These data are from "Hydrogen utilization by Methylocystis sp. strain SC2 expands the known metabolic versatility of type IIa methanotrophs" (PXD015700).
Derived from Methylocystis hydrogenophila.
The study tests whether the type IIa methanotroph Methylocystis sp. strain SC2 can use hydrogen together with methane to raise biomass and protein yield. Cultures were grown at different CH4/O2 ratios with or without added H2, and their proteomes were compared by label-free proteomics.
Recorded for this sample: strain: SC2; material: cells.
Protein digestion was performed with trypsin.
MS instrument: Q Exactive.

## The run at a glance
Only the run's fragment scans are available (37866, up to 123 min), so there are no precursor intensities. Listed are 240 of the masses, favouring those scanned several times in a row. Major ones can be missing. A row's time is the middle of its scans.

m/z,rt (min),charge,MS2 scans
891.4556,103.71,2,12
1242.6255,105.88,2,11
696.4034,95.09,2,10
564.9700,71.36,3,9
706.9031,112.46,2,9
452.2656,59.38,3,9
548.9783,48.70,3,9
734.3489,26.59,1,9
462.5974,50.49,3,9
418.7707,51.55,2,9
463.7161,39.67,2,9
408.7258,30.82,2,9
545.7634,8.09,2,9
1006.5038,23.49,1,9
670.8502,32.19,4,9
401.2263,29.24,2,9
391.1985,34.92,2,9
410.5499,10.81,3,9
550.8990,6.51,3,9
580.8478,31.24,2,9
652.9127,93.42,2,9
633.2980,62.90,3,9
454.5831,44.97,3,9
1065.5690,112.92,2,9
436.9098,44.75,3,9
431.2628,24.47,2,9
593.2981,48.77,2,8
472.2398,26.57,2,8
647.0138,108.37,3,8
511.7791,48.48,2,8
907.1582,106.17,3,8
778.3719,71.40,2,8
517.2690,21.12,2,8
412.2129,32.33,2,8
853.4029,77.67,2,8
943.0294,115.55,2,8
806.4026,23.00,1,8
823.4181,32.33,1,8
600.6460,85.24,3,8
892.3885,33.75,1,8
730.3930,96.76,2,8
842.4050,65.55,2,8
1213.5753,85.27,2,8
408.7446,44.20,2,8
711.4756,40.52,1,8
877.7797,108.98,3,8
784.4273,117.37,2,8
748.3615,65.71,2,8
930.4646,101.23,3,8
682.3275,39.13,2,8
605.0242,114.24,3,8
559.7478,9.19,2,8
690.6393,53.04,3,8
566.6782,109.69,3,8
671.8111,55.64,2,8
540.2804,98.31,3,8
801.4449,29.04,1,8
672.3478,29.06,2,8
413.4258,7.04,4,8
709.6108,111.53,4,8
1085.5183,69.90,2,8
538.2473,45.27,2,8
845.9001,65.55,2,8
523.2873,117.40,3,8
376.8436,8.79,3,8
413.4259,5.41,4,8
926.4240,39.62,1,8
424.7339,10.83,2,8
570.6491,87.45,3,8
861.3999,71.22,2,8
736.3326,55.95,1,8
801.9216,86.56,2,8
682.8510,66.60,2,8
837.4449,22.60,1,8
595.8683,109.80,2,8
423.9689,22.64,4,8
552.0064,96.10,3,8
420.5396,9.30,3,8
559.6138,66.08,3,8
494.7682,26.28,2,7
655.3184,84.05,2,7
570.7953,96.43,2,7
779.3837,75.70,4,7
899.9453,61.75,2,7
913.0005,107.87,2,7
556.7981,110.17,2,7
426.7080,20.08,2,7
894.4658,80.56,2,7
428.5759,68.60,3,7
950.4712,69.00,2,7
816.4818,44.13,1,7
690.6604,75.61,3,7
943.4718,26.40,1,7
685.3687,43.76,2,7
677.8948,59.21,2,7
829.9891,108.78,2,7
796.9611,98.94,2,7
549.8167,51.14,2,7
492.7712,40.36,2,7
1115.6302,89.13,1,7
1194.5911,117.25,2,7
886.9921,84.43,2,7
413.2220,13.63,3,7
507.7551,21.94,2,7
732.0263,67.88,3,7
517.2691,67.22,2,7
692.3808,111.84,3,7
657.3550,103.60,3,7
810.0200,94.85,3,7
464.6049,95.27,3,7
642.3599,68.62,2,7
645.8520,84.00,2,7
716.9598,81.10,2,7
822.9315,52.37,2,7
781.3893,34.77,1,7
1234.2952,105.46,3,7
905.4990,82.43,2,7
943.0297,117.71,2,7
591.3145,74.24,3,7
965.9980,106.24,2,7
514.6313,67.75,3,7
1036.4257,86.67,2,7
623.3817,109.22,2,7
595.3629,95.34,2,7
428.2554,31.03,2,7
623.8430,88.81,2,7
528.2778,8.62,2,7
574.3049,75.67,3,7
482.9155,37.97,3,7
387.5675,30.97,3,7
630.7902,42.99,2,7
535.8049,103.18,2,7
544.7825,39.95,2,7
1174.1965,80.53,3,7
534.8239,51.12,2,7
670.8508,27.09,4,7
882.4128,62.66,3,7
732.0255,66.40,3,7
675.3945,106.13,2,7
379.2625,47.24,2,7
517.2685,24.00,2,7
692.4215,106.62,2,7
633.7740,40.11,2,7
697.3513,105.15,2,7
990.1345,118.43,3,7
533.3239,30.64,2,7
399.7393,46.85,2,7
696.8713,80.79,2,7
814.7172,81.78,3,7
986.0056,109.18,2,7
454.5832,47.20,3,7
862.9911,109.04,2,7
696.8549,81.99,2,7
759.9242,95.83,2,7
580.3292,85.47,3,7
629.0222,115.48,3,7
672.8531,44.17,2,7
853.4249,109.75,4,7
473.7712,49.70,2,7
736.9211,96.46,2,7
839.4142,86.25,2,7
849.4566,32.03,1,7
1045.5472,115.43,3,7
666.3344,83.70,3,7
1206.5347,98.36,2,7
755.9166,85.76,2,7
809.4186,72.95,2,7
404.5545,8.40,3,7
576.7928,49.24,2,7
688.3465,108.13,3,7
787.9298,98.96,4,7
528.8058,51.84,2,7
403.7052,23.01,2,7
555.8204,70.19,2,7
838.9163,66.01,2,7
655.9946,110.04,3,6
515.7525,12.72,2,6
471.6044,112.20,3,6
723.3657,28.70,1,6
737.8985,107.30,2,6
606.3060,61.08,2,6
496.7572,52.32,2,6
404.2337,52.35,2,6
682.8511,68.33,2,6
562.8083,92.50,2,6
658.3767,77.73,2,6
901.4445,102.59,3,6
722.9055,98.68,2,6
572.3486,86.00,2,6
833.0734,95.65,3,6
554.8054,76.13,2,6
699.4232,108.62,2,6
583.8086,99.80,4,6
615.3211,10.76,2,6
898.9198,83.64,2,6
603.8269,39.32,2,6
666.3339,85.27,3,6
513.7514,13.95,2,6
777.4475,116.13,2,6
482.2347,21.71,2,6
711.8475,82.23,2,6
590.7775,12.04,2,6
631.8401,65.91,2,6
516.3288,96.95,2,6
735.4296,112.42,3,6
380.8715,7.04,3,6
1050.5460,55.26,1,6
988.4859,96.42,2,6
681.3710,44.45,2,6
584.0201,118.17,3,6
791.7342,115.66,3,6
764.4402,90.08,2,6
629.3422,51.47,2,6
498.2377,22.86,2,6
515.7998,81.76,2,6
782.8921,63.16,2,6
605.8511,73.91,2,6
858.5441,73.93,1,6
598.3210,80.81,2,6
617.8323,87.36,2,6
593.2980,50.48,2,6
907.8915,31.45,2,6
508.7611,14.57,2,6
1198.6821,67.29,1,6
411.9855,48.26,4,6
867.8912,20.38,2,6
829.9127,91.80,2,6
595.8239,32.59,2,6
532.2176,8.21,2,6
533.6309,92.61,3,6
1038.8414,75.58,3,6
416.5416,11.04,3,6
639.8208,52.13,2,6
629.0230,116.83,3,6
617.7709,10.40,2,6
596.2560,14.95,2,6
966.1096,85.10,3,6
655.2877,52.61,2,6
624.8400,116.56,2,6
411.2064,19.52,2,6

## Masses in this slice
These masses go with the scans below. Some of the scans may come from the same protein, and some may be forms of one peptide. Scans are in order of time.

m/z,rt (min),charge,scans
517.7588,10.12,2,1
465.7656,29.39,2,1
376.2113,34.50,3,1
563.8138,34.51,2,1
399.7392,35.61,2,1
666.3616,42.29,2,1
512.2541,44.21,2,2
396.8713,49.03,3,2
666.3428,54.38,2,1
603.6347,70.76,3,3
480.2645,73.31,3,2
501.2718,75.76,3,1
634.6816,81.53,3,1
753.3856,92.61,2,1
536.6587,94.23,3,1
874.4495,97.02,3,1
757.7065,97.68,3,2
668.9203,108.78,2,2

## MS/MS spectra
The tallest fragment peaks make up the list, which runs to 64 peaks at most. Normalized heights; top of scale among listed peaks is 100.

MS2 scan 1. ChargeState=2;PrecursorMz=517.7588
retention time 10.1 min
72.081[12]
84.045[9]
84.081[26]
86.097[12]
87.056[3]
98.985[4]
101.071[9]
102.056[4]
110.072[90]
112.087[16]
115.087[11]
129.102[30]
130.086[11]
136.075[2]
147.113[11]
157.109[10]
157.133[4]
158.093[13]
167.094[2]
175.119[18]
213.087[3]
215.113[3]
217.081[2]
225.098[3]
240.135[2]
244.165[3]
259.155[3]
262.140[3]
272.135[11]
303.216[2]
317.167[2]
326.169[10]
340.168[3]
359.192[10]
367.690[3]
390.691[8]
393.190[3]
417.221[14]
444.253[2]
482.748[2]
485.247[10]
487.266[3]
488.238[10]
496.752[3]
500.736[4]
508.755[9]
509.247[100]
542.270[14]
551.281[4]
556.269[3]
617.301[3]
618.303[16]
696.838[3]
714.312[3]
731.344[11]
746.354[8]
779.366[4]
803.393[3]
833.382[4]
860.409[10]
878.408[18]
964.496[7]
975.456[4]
Sequence: RFNAEQGGR
Probability: 99%
From: Nif-specific regulatory protein (nifA, A0A3G8M8G2, Methylocystis rosea)
Peak assignments: {"imm E-H2O": 84.045, "imm N": 87.056, "imm Q": 101.071, "imm E": 102.056, "imm R-NH3": 112.087, "y1-H2O": 157.109, "y1-NH3": 158.093, "y1": 175.119, "y2-NH3": 215.113, "y3-NH3": 272.135, "b7-H2O 2+": 393.190, "y4": 417.221, "parent-H2O 2+": 508.755, "parent-NH3 2+": 509.247, "y6": 617.301, "b5": 618.303, "y7-NH3": 714.312, "y7": 731.344, "b6": 746.354, "b7": 803.393, "b8": 860.409, "y8": 878.408}

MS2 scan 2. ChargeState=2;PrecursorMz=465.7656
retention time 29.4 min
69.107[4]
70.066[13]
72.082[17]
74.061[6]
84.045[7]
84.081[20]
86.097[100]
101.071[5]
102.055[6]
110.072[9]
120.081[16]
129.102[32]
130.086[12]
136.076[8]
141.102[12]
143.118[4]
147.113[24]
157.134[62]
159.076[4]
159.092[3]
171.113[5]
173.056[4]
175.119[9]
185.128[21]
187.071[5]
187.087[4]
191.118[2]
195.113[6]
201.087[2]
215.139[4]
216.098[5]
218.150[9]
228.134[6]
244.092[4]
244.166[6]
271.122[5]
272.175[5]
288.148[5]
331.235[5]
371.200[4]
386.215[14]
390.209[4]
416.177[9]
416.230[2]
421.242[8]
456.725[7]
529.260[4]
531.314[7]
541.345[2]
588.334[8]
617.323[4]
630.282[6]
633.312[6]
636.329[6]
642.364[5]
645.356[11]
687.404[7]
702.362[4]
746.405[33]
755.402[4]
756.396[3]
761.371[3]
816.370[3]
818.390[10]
Sequence: ALTNAEIAK
Probability: 99%
From: Uncharacterized protein (F7D13_15980, A0ABX6EL35, Methylocystis rosea)
Peak assignments: {"imm T": 74.061, "imm E-H2O": 84.045, "imm K-NH3": 84.081, "imm L/I": 86.097, "imm E": 102.055, "y1-H2O": 129.102, "y1-NH3": 130.086, "y1": 147.113, "a2": 157.134, "b2": 185.128, "AE internal": 201.087, "LT internal": 215.139, "TN internal": 216.098, "y2": 218.150, "y3": 331.235, "TNAE internal": 416.177, "y8-H2O 2+": 421.242, "y5": 531.314, "y6": 645.356, "y7": 746.405}

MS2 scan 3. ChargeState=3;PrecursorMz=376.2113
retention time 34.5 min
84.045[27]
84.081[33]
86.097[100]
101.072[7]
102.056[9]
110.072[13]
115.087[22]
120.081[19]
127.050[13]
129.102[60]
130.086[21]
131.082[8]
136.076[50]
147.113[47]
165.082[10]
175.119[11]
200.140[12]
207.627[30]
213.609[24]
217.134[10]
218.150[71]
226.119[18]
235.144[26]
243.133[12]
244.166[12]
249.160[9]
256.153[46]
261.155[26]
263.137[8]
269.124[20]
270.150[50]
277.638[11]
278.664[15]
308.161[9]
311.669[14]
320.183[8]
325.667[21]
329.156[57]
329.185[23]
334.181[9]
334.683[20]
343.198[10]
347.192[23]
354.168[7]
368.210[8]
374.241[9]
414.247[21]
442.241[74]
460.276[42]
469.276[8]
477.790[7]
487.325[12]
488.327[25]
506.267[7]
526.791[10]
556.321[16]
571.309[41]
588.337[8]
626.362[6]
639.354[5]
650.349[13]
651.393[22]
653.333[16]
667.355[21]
Sequence: GDRLPQIEAK
Probability: 99%
From: Nif-specific regulatory protein (nifA, A0A3G8M8G2, Methylocystis rosea)
Peak assignments: {"imm E-H2O": 84.045, "imm K-NH3": 84.081, "imm L/I": 86.097, "imm Q": 101.072, "imm E": 102.056, "y1-H2O": 129.102, "y1-NH3": 130.086, "y1": 147.113, "b3 2+": 165.082, "y2-H2O": 200.140, "y2": 218.150, "PQ internal": 226.119, "IE internal": 243.133, "b5 2+": 270.150, "b6-NH3 2+": 325.667, "b3": 329.156, "y3-H2O": 329.185, "b6 2+": 334.181, "y6-NH3 2+": 334.683, "y6 2+": 343.198, "y3": 347.192, "a4": 414.247, "b4": 442.241, "y4": 460.276, "y8-NH3 2+": 469.276, "y8 2+": 477.790, "y9-NH3 2+": 526.791, "y5-NH3": 571.309, "y5": 588.337, "a6": 639.354, "b6": 667.355}

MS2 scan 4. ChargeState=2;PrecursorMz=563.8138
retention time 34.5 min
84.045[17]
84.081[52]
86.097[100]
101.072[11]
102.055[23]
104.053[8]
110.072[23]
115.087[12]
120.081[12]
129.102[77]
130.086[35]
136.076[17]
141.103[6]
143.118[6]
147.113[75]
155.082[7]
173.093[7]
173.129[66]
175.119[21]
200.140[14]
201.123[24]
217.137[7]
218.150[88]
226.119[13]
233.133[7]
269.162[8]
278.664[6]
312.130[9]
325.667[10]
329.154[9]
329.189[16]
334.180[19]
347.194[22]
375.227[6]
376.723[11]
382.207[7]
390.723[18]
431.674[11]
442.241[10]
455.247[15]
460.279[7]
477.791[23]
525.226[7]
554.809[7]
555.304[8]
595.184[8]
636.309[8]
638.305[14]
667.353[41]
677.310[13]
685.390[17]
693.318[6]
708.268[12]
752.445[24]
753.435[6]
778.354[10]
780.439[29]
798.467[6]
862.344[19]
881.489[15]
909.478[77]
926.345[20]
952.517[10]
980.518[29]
The same neutral mass as scan 3, in a different charge state and at about the same time. Recurring here: that scan's b4, b6, b6 2+, y1, y2, y3, y4 and y8 2+.
Sequence: GDRLPQIEAK
Probability: 99%
From: Nif-specific regulatory protein (nifA, A0A3G8M8G2, Methylocystis rosea)
Peak assignments: {"imm E-H2O": 84.045, "imm K-NH3": 84.081, "imm L/I": 86.097, "imm Q": 101.072, "imm E": 102.055, "y1-H2O": 129.102, "y1-NH3": 130.086, "y1": 147.113, "y2-H2O": 200.140, "y2-NH3": 201.123, "y2": 218.150, "PQ internal": 226.119, "b3-NH3": 312.130, "b6-NH3 2+": 325.667, "b3": 329.154, "b6 2+": 334.180, "y3": 347.194, "b7-NH3 2+": 382.207, "b7 2+": 390.723, "b4": 442.241, "b8 2+": 455.247, "y4": 460.279, "y8 2+": 477.791, "parent-H2O 2+": 554.809, "parent-NH3 2+": 555.304, "b6": 667.353, "y6": 685.390, "a7": 752.445, "b7": 780.439, "y7": 798.467, "a8": 881.489, "b8": 909.478, "a9": 952.517, "b9": 980.518}
Likely co-fragmented peptide: MGHAGAIISATGDSAAEK, charge 3, m/z 562.94; its peaks: b6 525.226, b7 638.305, y7 677.310, y8 778.354

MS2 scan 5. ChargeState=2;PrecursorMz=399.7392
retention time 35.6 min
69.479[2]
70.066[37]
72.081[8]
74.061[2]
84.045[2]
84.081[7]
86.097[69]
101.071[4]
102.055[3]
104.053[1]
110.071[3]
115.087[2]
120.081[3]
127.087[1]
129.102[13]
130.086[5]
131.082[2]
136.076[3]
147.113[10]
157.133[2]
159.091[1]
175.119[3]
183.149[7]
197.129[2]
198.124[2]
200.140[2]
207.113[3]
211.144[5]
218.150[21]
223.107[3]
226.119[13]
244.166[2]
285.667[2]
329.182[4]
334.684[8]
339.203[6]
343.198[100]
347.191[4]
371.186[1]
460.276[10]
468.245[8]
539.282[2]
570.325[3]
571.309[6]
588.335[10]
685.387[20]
Compared with scan 3, the neutral mass is about 328.15 Da lighter. Shared peaks include scan 3's y1, y2, y3, y4, y5 and y6 2+. Shifted by that mass: that scan's b6 to 339.203 (b3 here).
Sequence: LPQIEAK
Probability: 99%
From: Nif-specific regulatory protein (nifA, A0A3G8M8G2, Methylocystis rosea)
Peak assignments: {"imm P": 70.066, "imm E-H2O": 84.045, "imm K-NH3": 84.081, "imm L/I": 86.097, "imm Q": 101.071, "imm E": 102.055, "y1-H2O": 129.102, "y1-NH3": 130.086, "y1": 147.113, "a2": 183.149, "PQ-CO internal": 198.124, "y2-H2O": 200.140, "b2": 211.144, "y2": 218.150, "PQ internal": 226.119, "y5-H2O 2+": 285.667, "y3-H2O": 329.182, "y6-NH3 2+": 334.684, "b3": 339.203, "y6 2+": 343.198, "y3": 347.191, "y4": 460.276, "PQIE internal": 468.245, "PQIEA internal": 539.282, "y5-H2O": 570.325, "y5-NH3": 571.309, "y5": 588.335, "y6": 685.387}

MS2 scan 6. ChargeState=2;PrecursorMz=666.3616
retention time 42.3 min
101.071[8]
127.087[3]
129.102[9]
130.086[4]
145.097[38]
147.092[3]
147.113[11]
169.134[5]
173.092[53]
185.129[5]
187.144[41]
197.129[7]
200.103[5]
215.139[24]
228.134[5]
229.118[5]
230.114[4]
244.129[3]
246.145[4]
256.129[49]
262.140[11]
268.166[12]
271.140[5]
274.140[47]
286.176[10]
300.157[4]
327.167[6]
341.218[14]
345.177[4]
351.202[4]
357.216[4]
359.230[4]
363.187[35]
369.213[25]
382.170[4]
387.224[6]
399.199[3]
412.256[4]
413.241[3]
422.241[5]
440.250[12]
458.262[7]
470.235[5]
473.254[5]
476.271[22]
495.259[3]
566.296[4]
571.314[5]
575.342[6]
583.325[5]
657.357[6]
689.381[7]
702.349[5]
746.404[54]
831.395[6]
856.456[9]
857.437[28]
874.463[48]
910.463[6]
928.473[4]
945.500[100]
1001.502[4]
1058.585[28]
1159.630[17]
Sequence: TATLAQGNVITDK
Probability: 99%
From: Nif-specific regulatory protein (nifA, A0A3G8M8G2, Methylocystis rosea)
Peak assignments: {"imm Q": 101.071, "y1-H2O": 129.102, "y1-NH3": 130.086, "a2": 145.097, "y1": 147.113, "b2": 173.092, "LA internal": 185.129, "TL-CO internal": 187.144, "TL-H2O internal": 197.129, "AQ internal": 200.103, "TL internal": 215.139, "y2-H2O": 244.129, "a3": 246.145, "b3-H2O": 256.129, "y2": 262.140, "ATL-H2O internal": 268.166, "GNV internal": 271.140, "b3": 274.140, "ATL internal": 286.176, "y3-H2O": 345.177, "ATLA internal": 357.216, "a4": 359.230, "y3": 363.187, "b4-H2O": 369.213, "b4": 387.224, "QGNV internal": 399.199, "b5-H2O": 440.250, "b5": 458.262, "y9 2+": 473.254, "y4": 476.271, "y11-H2O 2+": 571.314, "y5": 575.342, "parent-H2O 2+": 657.357, "y6": 689.381, "y7": 746.404, "b9": 856.456, "y8-NH3": 857.437, "y8": 874.463, "y9-NH3": 928.473, "y9": 945.500, "y10": 1058.585, "y11": 1159.630}

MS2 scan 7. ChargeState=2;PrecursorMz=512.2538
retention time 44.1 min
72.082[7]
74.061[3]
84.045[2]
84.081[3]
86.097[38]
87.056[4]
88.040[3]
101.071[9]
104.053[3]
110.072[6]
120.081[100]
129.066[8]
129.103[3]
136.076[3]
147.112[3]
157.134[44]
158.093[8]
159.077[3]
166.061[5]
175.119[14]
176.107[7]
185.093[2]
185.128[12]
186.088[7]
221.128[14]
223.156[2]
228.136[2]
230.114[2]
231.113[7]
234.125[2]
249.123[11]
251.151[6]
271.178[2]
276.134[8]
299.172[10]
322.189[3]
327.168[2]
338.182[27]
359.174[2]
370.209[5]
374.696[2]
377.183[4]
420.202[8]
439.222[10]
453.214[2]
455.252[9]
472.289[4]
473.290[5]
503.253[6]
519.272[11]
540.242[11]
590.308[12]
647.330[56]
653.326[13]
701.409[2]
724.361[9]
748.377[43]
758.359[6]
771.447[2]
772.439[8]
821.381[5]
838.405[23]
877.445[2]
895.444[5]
Sequence: GAFTGAVNMR
Probability: 99%
From: Nif-specific regulatory protein (nifA, A0A3G8M8G2, Methylocystis rosea)
Peak assignments: {"imm V": 72.082, "imm T": 74.061, "imm N": 87.056, "a2": 101.071, "imm M": 104.053, "imm F": 120.081, "b2": 129.066, "y1-NH3": 158.093, "TG internal": 159.077, "y1": 175.119, "FT-CO internal": 221.128, "GAV internal": 228.136, "TGA internal": 230.114, "FT-H2O internal": 231.113, "FT internal": 249.123, "b3": 276.134, "b4-H2O": 359.174, "y7 2+": 374.696, "b4": 377.183, "y3": 420.202, "y8-H2O 2+": 439.222, "parent-H2O 2+": 503.253, "y4": 519.272, "y5": 590.308, "y6": 647.330, "y7": 748.377, "y8": 895.444}

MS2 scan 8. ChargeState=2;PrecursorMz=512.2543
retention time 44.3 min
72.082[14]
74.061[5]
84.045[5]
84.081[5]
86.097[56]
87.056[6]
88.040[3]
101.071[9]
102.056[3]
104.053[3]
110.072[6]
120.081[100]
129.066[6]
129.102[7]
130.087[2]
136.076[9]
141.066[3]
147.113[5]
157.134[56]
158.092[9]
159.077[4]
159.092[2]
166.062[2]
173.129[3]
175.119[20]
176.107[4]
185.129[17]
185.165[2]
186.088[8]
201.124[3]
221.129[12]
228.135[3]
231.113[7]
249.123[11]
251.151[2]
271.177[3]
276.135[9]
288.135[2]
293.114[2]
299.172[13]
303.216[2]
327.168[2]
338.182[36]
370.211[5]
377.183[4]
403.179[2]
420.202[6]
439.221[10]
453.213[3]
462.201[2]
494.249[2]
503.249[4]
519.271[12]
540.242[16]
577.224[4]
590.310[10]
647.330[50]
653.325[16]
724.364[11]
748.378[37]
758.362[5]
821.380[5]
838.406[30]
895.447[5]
Same precursor as scan 7 and at about the same time. Shared peaks include that scan's b4, y1, y3, y4, y5, y6, y7 and y8.
Sequence: GAFTGAVNMR
Probability: 99%
From: Nif-specific regulatory protein (nifA, A0A3G8M8G2, Methylocystis rosea)
Peak assignments: {"imm V": 72.082, "imm T": 74.061, "imm N": 87.056, "a2": 101.071, "imm M": 104.053, "imm F": 120.081, "b2": 129.066, "TG-H2O internal": 141.066, "y1-NH3": 158.092, "TG internal": 159.077, "y1": 175.119, "FT-CO internal": 221.129, "GAV internal": 228.135, "FT-H2O internal": 231.113, "FT internal": 249.123, "b3": 276.135, "b4": 377.183, "y3-NH3": 403.179, "y3": 420.202, "y8-H2O 2+": 439.221, "parent-H2O 2+": 503.249, "y4": 519.271, "y5": 590.310, "y6": 647.330, "y7": 748.378, "y8": 895.447}

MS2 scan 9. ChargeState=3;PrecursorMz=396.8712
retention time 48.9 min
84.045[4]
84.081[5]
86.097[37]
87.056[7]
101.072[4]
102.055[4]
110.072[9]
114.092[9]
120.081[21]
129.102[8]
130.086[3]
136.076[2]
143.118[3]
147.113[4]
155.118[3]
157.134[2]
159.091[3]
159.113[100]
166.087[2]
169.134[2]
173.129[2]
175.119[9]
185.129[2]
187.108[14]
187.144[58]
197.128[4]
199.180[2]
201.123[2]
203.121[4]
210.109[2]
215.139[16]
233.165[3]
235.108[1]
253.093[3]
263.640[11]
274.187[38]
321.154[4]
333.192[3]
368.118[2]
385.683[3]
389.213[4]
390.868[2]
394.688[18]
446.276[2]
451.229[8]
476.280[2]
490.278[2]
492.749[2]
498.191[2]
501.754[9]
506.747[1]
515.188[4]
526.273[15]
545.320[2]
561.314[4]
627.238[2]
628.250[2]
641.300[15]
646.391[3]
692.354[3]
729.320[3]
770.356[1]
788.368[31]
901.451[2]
Sequence: SVTLFDHDVR
Probability: 99%
From: Nif-specific regulatory protein (nifA, A0A3G8M8G2, Methylocystis rosea)
Peak assignments: {"imm L/I": 86.097, "imm H": 110.072, "imm F": 120.081, "a2": 159.113, "VT-CO internal": 173.129, "y1": 175.119, "b2": 187.108, "TL-CO internal": 187.144, "TL-H2O internal": 197.128, "VT internal": 201.123, "TL internal": 215.139, "DH internal": 253.093, "y4 2+": 263.640, "y2": 274.187, "y5 2+": 321.154, "DHD internal": 368.118, "y6-H2O 2+": 385.683, "y3": 389.213, "parent-H2O 3+": 390.868, "y6 2+": 394.688, "y7 2+": 451.229, "y8-H2O 2+": 492.749, "y8 2+": 501.754, "FDHD internal": 515.188, "y4": 526.273, "y5": 641.300, "y6-H2O": 770.356, "y6": 788.368, "y7": 901.451}

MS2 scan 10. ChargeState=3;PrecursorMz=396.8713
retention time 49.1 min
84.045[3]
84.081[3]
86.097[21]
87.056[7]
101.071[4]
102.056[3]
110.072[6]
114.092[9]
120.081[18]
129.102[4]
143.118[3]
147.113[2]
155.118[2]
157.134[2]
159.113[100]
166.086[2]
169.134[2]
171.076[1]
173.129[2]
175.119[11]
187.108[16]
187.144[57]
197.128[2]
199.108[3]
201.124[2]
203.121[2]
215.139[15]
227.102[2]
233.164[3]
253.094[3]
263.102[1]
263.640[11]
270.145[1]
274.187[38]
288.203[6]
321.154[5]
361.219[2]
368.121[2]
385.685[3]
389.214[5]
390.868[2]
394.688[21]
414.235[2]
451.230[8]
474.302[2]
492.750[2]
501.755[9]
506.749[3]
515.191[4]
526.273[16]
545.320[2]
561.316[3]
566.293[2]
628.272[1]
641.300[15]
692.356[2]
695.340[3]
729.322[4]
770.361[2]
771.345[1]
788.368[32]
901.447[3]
Same precursor as scan 9 and at about the same time. Recurring here: that scan's y4 2+, y5, y5 2+, y6, y6 2+, y7, y7 2+ and y8 2+.
Sequence: SVTLFDHDVR
Probability: 99%
From: Nif-specific regulatory protein (nifA, A0A3G8M8G2, Methylocystis rosea)
Peak assignments: {"imm L/I": 86.097, "imm H": 110.072, "imm F": 120.081, "a2": 159.113, "VT-CO internal": 173.129, "y1": 175.119, "b2": 187.108, "TL-CO internal": 187.144, "TL-H2O internal": 197.128, "VT internal": 201.124, "TL internal": 215.139, "DH internal": 253.094, "FD internal": 263.102, "y4 2+": 263.640, "b3-H2O": 270.145, "y2": 274.187, "y5 2+": 321.154, "DHD internal": 368.121, "y6-H2O 2+": 385.685, "y3": 389.214, "parent-H2O 3+": 390.868, "y6 2+": 394.688, "y7 2+": 451.230, "y8-H2O 2+": 492.750, "y8 2+": 501.755, "FDHD internal": 515.191, "y4": 526.273, "y5": 641.300, "y6-H2O": 770.361, "y6-NH3": 771.345, "y6": 788.368, "y7": 901.447}

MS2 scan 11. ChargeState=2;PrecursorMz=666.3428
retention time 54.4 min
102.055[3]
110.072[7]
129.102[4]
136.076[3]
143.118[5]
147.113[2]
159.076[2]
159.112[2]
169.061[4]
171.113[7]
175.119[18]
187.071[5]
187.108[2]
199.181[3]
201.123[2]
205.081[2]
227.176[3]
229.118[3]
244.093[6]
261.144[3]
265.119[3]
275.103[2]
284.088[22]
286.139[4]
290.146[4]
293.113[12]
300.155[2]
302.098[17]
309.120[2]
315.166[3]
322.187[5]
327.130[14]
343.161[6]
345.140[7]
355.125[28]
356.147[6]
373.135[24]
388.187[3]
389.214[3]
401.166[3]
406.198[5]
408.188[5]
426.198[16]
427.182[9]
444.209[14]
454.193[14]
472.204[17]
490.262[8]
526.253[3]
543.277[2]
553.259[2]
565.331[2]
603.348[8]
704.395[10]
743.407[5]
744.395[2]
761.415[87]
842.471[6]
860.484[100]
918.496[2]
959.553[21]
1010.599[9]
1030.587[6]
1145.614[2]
Sequence: EGDAVVGTLTVDR
Probability: 99%
From: Nif-specific regulatory protein (nifA, A0A3G8M8G2, Methylocystis rosea)
Peak assignments: {"a1": 102.055, "AV-CO internal": 143.118, "a2": 159.076, "b2-H2O": 169.061, "AV internal": 171.113, "y1": 175.119, "b2": 187.071, "TV internal": 201.123, "GDA internal": 244.093, "b3-H2O": 284.088, "DAV internal": 286.139, "y2": 290.146, "b3": 302.098, "GDAV internal": 343.161, "a4": 345.140, "b4-H2O": 355.125, "b4": 373.135, "y3": 389.214, "a5": 444.209, "b5-H2O": 454.193, "b5": 472.204, "y4": 490.262, "b6-H2O": 553.259, "y5": 603.348, "y6": 704.395, "y7-H2O": 743.407, "y7-NH3": 744.395, "y7": 761.415, "y8-H2O": 842.471, "y8": 860.484, "y9": 959.553, "y10": 1030.587, "y11": 1145.614}

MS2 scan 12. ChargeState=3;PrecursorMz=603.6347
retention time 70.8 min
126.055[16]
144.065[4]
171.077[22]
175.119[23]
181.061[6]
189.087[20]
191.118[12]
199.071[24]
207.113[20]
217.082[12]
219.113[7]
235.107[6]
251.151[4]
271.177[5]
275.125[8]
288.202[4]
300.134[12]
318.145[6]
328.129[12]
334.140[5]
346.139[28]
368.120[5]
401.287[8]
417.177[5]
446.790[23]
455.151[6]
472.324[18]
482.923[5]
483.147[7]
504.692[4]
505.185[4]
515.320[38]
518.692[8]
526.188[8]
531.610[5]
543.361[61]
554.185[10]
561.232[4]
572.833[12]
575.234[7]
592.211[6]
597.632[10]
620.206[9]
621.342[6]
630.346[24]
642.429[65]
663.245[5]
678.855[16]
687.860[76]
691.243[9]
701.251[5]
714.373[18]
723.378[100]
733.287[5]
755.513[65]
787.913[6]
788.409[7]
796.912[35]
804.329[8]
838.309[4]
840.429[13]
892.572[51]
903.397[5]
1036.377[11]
Sequence: unidentified

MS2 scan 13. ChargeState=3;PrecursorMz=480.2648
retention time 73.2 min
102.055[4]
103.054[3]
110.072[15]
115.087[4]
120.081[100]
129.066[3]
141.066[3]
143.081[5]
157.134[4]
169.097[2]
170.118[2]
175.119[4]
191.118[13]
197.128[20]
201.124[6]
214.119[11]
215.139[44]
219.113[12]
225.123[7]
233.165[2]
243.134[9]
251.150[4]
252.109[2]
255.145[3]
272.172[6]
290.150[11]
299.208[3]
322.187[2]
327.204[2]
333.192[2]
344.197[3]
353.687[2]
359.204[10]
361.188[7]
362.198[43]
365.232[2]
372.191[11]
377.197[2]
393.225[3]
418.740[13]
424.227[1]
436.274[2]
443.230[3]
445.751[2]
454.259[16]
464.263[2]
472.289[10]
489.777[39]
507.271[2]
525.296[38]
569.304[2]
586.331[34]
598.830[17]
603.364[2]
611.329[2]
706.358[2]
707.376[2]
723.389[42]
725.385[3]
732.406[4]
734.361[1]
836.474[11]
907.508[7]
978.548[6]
Sequence: ELFAAAIHNLSPR
Probability: 99%
From: Nif-specific regulatory protein (nifA, A0A3G8M8G2, Methylocystis rosea)
Peak assignments: {"a1": 102.055, "imm H": 110.072, "AA-CO internal": 115.087, "imm F": 120.081, "AA internal": 143.081, "y1": 175.119, "FA-CO internal": 191.118, "LS internal": 201.124, "AAA internal": 214.119, "a2": 215.139, "FA internal": 219.113, "b2-H2O": 225.123, "b2": 243.134, "IH internal": 251.150, "HN internal": 252.109, "y2-NH3": 255.145, "y2": 272.172, "FAA internal": 290.150, "AIH internal": 322.187, "AAAI internal": 327.204, "y6-NH3 2+": 353.687, "y3": 359.204, "FAAA internal": 361.188, "y6 2+": 362.198, "b3-H2O": 372.191, "AAIH internal": 393.225, "y7 2+": 418.740, "b4-H2O": 443.230, "y8-NH3 2+": 445.751, "y8 2+": 454.259, "y4": 472.289, "y9 2+": 489.777, "y10 2+": 525.296, "y5-NH3": 569.304, "y5": 586.331, "y11 2+": 598.830, "y6-NH3": 706.358, "y6": 723.389, "y7": 836.474, "y8": 907.508, "y9": 978.548}

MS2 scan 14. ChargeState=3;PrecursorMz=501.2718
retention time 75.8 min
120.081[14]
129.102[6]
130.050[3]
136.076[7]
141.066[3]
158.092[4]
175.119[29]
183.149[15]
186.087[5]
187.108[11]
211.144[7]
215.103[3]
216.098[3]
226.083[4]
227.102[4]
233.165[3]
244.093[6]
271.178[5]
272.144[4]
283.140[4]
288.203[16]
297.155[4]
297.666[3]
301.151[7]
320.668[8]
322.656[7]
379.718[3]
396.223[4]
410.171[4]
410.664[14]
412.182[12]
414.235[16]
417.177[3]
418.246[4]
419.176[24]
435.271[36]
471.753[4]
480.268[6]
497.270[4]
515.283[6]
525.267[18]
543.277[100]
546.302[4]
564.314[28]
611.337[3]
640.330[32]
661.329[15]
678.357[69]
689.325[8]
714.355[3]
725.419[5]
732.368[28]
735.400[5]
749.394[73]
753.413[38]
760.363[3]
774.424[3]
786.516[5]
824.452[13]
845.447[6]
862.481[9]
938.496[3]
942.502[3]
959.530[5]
Sequence: KGDLEPLANEFLR
Probability: 99%
From: Nif-specific regulatory protein (nifA, A0A3G8M8G2, Methylocystis rosea)
Peak assignments: {"imm F": 120.081, "y1-NH3": 158.092, "y1": 175.119, "PL-CO internal": 183.149, "AN internal": 186.087, "PL internal": 211.144, "NE-CO internal": 216.098, "NE-H2O internal": 226.083, "EP internal": 227.102, "NE internal": 244.093, "y2-NH3": 271.178, "b5 2+": 272.144, "b3-H2O": 283.140, "y2": 288.203, "b3": 301.151, "b6 2+": 320.668, "b4-H2O": 396.223, "b4": 414.235, "y3-NH3": 418.246, "y3": 435.271, "y8-NH3 2+": 471.753, "y8 2+": 480.268, "a5": 515.283, "b5-H2O": 525.267, "b5": 543.277, "y4-H2O": 546.302, "y4": 564.314, "b6": 640.330, "y5-NH3": 661.329, "y5": 678.357, "a7": 725.419, "y6-NH3": 732.368, "b7-H2O": 735.400, "y6": 749.394, "b7": 753.413, "b8": 824.452, "y7-NH3": 845.447, "y7": 862.481, "b9": 938.496, "y8-NH3": 942.502, "y8": 959.530}

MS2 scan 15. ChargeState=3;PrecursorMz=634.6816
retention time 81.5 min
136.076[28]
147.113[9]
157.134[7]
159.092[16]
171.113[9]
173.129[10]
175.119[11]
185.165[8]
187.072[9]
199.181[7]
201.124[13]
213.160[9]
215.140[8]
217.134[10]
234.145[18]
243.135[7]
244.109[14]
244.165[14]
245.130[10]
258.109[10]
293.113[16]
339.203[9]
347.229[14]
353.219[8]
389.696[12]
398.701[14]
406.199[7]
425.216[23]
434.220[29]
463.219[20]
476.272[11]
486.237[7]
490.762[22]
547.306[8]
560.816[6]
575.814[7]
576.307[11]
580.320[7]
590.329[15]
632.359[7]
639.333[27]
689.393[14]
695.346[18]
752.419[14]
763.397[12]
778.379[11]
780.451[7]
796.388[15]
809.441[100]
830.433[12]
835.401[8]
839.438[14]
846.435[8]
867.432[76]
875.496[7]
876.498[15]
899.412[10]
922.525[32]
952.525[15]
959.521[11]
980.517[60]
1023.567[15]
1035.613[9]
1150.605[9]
Sequence: ARPPSADTALLGIYEISK
Probability: 99%
From: a variant or close relative of Nif-specific regulatory protein (nifA, A0A3G8M8G2, Methylocystis rosea)
Peak assignments: {"imm Y": 136.076, "y1": 147.113, "LG internal": 171.113, "IS-CO internal": 173.129, "AD internal": 187.072, "IS internal": 201.124, "EI-CO internal": 215.140, "y2": 234.145, "EI internal": 243.135, "YE internal": 293.113, "y3": 347.229, "b8-H2O 2+": 389.696, "b8 2+": 398.701, "IYE internal": 406.199, "b9-H2O 2+": 425.216, "b9 2+": 434.220, "GIYE internal": 463.219, "y4": 476.272, "b10 2+": 490.762, "b11 2+": 547.306, "b12 2+": 575.814, "b6": 580.320, "b13 2+": 632.359, "y5": 639.333, "b7": 695.346, "y6": 752.419, "b8-H2O": 778.379, "b8": 796.388, "y7": 809.441, "a9": 839.438, "b9": 867.432, "y8": 922.525, "a10": 952.525, "b10": 980.517, "y9": 1035.613}

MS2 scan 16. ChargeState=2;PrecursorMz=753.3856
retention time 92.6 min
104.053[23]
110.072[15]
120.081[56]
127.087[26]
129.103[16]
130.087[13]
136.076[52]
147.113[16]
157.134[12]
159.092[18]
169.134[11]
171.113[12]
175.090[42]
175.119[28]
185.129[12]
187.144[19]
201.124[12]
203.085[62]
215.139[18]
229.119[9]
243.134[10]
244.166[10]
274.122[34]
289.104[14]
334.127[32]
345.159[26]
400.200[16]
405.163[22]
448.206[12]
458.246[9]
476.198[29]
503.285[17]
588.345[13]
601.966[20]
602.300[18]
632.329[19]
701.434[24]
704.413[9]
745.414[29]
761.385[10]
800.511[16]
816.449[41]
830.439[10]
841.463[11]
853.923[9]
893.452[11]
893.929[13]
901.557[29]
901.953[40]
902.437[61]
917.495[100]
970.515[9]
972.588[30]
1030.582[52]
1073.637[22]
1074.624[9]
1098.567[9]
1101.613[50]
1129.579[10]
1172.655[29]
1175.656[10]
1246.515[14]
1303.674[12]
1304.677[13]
Sequence: AMMAAITALEEQVK
Probability: 99%
From: Uncharacterized protein (F7D13_15980, A0ABX6EL35, Methylocystis rosea)
Peak assignments: {"imm M": 104.053, "y1-H2O": 129.103, "y1-NH3": 130.087, "y1": 147.113, "AI-CO internal": 157.134, "a2": 175.090, "AI internal": 185.129, "IT-CO internal": 187.144, "b2": 203.085, "IT internal": 215.139, "LE internal": 243.134, "MAA internal": 274.122, "b3": 334.127, "b4": 405.163, "a5": 448.206, "b5": 476.198, "y4": 503.285, "y5": 632.329, "y6": 745.414, "y7": 816.449, "y8": 917.495, "y9": 1030.582, "y10": 1101.613, "y11": 1172.655}

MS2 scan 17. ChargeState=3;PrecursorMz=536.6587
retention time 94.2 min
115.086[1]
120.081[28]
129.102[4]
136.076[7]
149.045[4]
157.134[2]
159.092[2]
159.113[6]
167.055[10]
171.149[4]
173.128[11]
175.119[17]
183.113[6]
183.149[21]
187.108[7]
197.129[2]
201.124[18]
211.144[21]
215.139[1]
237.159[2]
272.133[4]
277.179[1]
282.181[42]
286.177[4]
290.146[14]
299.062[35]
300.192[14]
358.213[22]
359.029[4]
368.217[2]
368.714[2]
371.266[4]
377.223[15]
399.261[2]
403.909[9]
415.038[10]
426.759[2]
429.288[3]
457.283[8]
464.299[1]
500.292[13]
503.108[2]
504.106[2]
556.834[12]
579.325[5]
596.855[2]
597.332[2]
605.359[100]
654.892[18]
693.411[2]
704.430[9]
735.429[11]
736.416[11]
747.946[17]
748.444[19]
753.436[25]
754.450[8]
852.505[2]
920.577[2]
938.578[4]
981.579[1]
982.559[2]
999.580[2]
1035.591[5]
Sequence: ISVVPIFVPPLRDR
Probability: 99%
From: Nif-specific regulatory protein (nifA, A0A3G8M8G2, Methylocystis rosea)
Peak assignments: {"imm F": 120.081, "SV-CO internal": 159.113, "a2": 173.128, "y1": 175.119, "b2-H2O": 183.113, "PI-CO internal": 183.149, "SV internal": 187.108, "VP internal": 197.129, "b2": 201.124, "PI internal": 211.144, "y2-H2O": 272.133, "b3-H2O": 282.181, "SVV internal": 286.177, "y2": 290.146, "b3": 300.192, "PIF internal": 358.213, "y6-H2O 2+": 368.217, "y6-NH3 2+": 368.714, "a4": 371.266, "y6 2+": 377.223, "b4": 399.261, "y7 2+": 426.759, "VPIF internal": 457.283, "PPLR internal": 464.299, "y8 2+": 500.292, "y9 2+": 556.834, "PPLRD internal": 579.325, "y10-NH3 2+": 596.855, "y10 2+": 605.359, "y11 2+": 654.892, "y12 2+": 704.430, "y6-H2O": 735.429, "y6-NH3": 736.416, "y13 2+": 747.946, "y13 2+ M+1": 748.444, "y6": 753.436, "y7": 852.505, "y8-NH3": 982.559, "y8": 999.580}

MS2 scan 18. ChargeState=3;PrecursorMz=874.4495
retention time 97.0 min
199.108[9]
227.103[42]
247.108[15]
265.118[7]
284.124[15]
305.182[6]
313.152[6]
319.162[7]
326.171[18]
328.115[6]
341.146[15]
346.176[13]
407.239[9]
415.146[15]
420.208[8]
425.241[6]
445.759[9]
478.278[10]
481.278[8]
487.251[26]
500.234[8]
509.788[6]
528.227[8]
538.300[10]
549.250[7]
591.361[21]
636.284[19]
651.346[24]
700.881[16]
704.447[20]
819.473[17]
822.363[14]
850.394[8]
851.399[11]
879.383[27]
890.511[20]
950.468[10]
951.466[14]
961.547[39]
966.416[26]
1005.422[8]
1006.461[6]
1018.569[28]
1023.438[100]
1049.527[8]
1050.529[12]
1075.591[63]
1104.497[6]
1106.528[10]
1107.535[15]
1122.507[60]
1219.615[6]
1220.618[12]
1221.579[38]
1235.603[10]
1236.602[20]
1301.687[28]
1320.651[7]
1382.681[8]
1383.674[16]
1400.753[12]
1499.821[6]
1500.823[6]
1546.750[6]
Sequence: HGLVALLDAAGGPEVVVGSGWSEDSAK
Probability: 90%
From: Nif-specific regulatory protein (nifA, A0A3G8M8G2, Methylocystis rosea)
Peak assignments: {"PE-CO internal": 199.108, "PE internal": 227.103, "GPE internal": 284.124, "y3": 305.182, "PEV internal": 326.171, "GGPE internal": 341.146, "b4": 407.239, "y4": 420.208, "PEVV internal": 425.241, "b9 2+": 445.759, "b5": 478.278, "b10 2+": 481.278, "b11 2+": 509.788, "b12 2+": 538.300, "y5": 549.250, "b6": 591.361, "y6": 636.284, "b14 2+": 651.346, "b15 2+": 700.881, "b7": 704.447, "b8": 819.473, "y7": 822.363, "y8": 879.383, "b9": 890.511, "b10": 961.547, "y9": 966.416, "y10-H2O": 1005.422, "b11": 1018.569, "y10": 1023.438, "b12": 1075.591, "y11-H2O": 1104.497, "y11": 1122.507, "y12": 1221.579, "b14": 1301.687, "y13": 1320.651, "b15": 1400.753, "b16": 1499.821, "b16 M+1": 1500.823, "y15": 1546.750}

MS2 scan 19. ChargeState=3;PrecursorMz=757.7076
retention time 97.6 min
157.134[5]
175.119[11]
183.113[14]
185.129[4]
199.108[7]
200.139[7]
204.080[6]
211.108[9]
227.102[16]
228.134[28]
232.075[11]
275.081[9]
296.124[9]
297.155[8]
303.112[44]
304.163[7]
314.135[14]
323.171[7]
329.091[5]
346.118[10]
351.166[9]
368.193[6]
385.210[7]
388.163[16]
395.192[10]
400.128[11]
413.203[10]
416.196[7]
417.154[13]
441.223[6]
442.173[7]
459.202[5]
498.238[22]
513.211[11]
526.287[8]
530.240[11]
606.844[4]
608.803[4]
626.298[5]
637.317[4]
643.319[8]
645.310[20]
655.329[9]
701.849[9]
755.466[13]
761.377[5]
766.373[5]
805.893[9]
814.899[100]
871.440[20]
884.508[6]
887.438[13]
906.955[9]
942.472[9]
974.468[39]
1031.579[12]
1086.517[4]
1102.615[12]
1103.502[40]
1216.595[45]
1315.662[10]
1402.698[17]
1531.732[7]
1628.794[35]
Sequence: LNC(+57.02)AALPESVLESELFGHER
Probability: 99%
From: Nif-specific regulatory protein (nifA, A0A3G8M8G2, Methylocystis rosea)
Peak assignments: {"AL-CO internal": 157.134, "y1": 175.119, "AL internal": 185.129, "PE-CO internal": 199.108, "a2": 200.139, "C(+57.02)A-CO internal": 204.080, "b2-NH3": 211.108, "PE internal": 227.102, "b2": 228.134, "C(+57.02)A internal": 232.075, "NC(+57.02) internal": 275.081, "PES-H2O internal": 296.124, "C(+57.02)AA internal": 303.112, "y2": 304.163, "PES internal": 314.135, "NC(+57.02)A internal": 346.118, "b3": 388.163, "PESV internal": 413.203, "C(+57.02)AAL internal": 416.196, "NC(+57.02)AA internal": 417.154, "y3": 441.223, "b4-NH3": 442.173, "b4": 459.202, "y4": 498.238, "b5-NH3": 513.211, "PESVL internal": 526.287, "b5": 530.240, "y10 2+": 608.803, "b6-NH3": 626.298, "b6": 643.319, "y5": 645.310, "PESVLE internal": 655.329, "y12 2+": 701.849, "y13 2+": 766.373, "y14-H2O 2+": 805.893, "y14 2+": 814.899, "y15 2+": 871.440, "y7": 887.438, "y16 2+": 906.955, "y17 2+": 942.472, "y8": 974.468, "y9": 1103.502, "y10": 1216.595, "y11": 1315.662, "y12": 1402.698, "y13": 1531.732, "y14": 1628.794}
Likely co-fragmented peptide: LGIQAFEPVLIEGK, charge 2, m/z 757.43; its peaks: y7 755.466, y8 884.508, y9 1031.579, y10 1102.615

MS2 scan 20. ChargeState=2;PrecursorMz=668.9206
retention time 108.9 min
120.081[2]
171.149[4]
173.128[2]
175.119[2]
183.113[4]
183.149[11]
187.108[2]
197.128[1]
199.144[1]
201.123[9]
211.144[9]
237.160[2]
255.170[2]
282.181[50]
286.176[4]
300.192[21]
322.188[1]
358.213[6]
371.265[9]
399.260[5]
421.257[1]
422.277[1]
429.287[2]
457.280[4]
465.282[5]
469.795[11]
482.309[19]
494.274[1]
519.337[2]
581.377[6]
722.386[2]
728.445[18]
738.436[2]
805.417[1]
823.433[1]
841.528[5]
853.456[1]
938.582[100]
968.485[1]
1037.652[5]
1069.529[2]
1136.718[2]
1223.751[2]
Compared with scan 17, the neutral mass is about 271.13 Da lighter. The peaks in common include scan 17's b2, b3, b4 and y1. Shifted by that mass, divided by the ion's charge: that scan's y6 to 482.309 (y4 here), y7 to 581.377 (y5 here), y8 to 728.445 (y6 here), y10 2+ to 469.795 (y8 2+ here).
Sequence: ISVVPIFVPPLR
Probability: 99%
From: Nif-specific regulatory protein (nifA, A0A3G8M8G2, Methylocystis rosea)
Peak assignments: {"imm F": 120.081, "VV-CO internal": 171.149, "a2": 173.128, "y1": 175.119, "b2-H2O": 183.113, "PI-CO internal": 183.149, "SV internal": 187.108, "VP internal": 197.128, "VV internal": 199.144, "b2": 201.123, "PI internal": 211.144, "b3-H2O": 282.181, "SVV internal": 286.176, "b3": 300.192, "PIF internal": 358.213, "a4": 371.265, "b4": 399.260, "VPIF internal": 457.280, "y4-NH3": 465.282, "y8 2+": 469.795, "y4": 482.309, "y5": 581.377, "y6": 728.445, "y7": 841.528, "y8": 938.582, "y9": 1037.652, "y10": 1136.718, "y11": 1223.751}

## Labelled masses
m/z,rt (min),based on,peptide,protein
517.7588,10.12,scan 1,RFNAEQGGR,nifA
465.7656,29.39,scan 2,ALTNAEIAK,Uncharacterized protein (A0ABX6EL35)
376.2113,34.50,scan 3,GDRLPQIEAK,nifA
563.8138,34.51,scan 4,GDRLPQIEAK,nifA
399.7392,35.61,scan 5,LPQIEAK,nifA
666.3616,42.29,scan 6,TATLAQGNVITDK,nifA
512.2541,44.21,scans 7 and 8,GAFTGAVNMR,nifA
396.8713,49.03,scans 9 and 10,SVTLFDHDVR,nifA
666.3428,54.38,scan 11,EGDAVVGTLTVDR,nifA
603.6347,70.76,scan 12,unlabelled,-
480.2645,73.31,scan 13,ELFAAAIHNLSPR,nifA
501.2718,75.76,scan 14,KGDLEPLANEFLR,nifA
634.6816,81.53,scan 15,ARPPSADTALLGIYEISK,a variant or close relative of nifA
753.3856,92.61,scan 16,AMMAAITALEEQVK,Uncharacterized protein (A0ABX6EL35)
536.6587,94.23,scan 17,ISVVPIFVPPLRDR,nifA
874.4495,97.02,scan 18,HGLVALLDAAGGPEVVVGSGWSEDSAK,nifA
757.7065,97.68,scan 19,LNC(+57.02)AALPESVLESELFGHER,nifA
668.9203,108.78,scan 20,ISVVPIFVPPLR,nifA

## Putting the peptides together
- Scans 1, 3, 4, 5, 6, 7, 8, 9, 10, 11, 13, 14, 15, 17, 18, 19 and 20: 14 peptides of Nif-specific regulatory protein (nifA, A0A3G8M8G2, Methylocystis rosea) or of its close relatives.
- Scans 2 and 16: 2 peptides of Uncharacterized protein (F7D13_15980, A0ABX6EL35, Methylocystis rosea). These scans cover residues 435-443 and 480-493 of its 666 residues.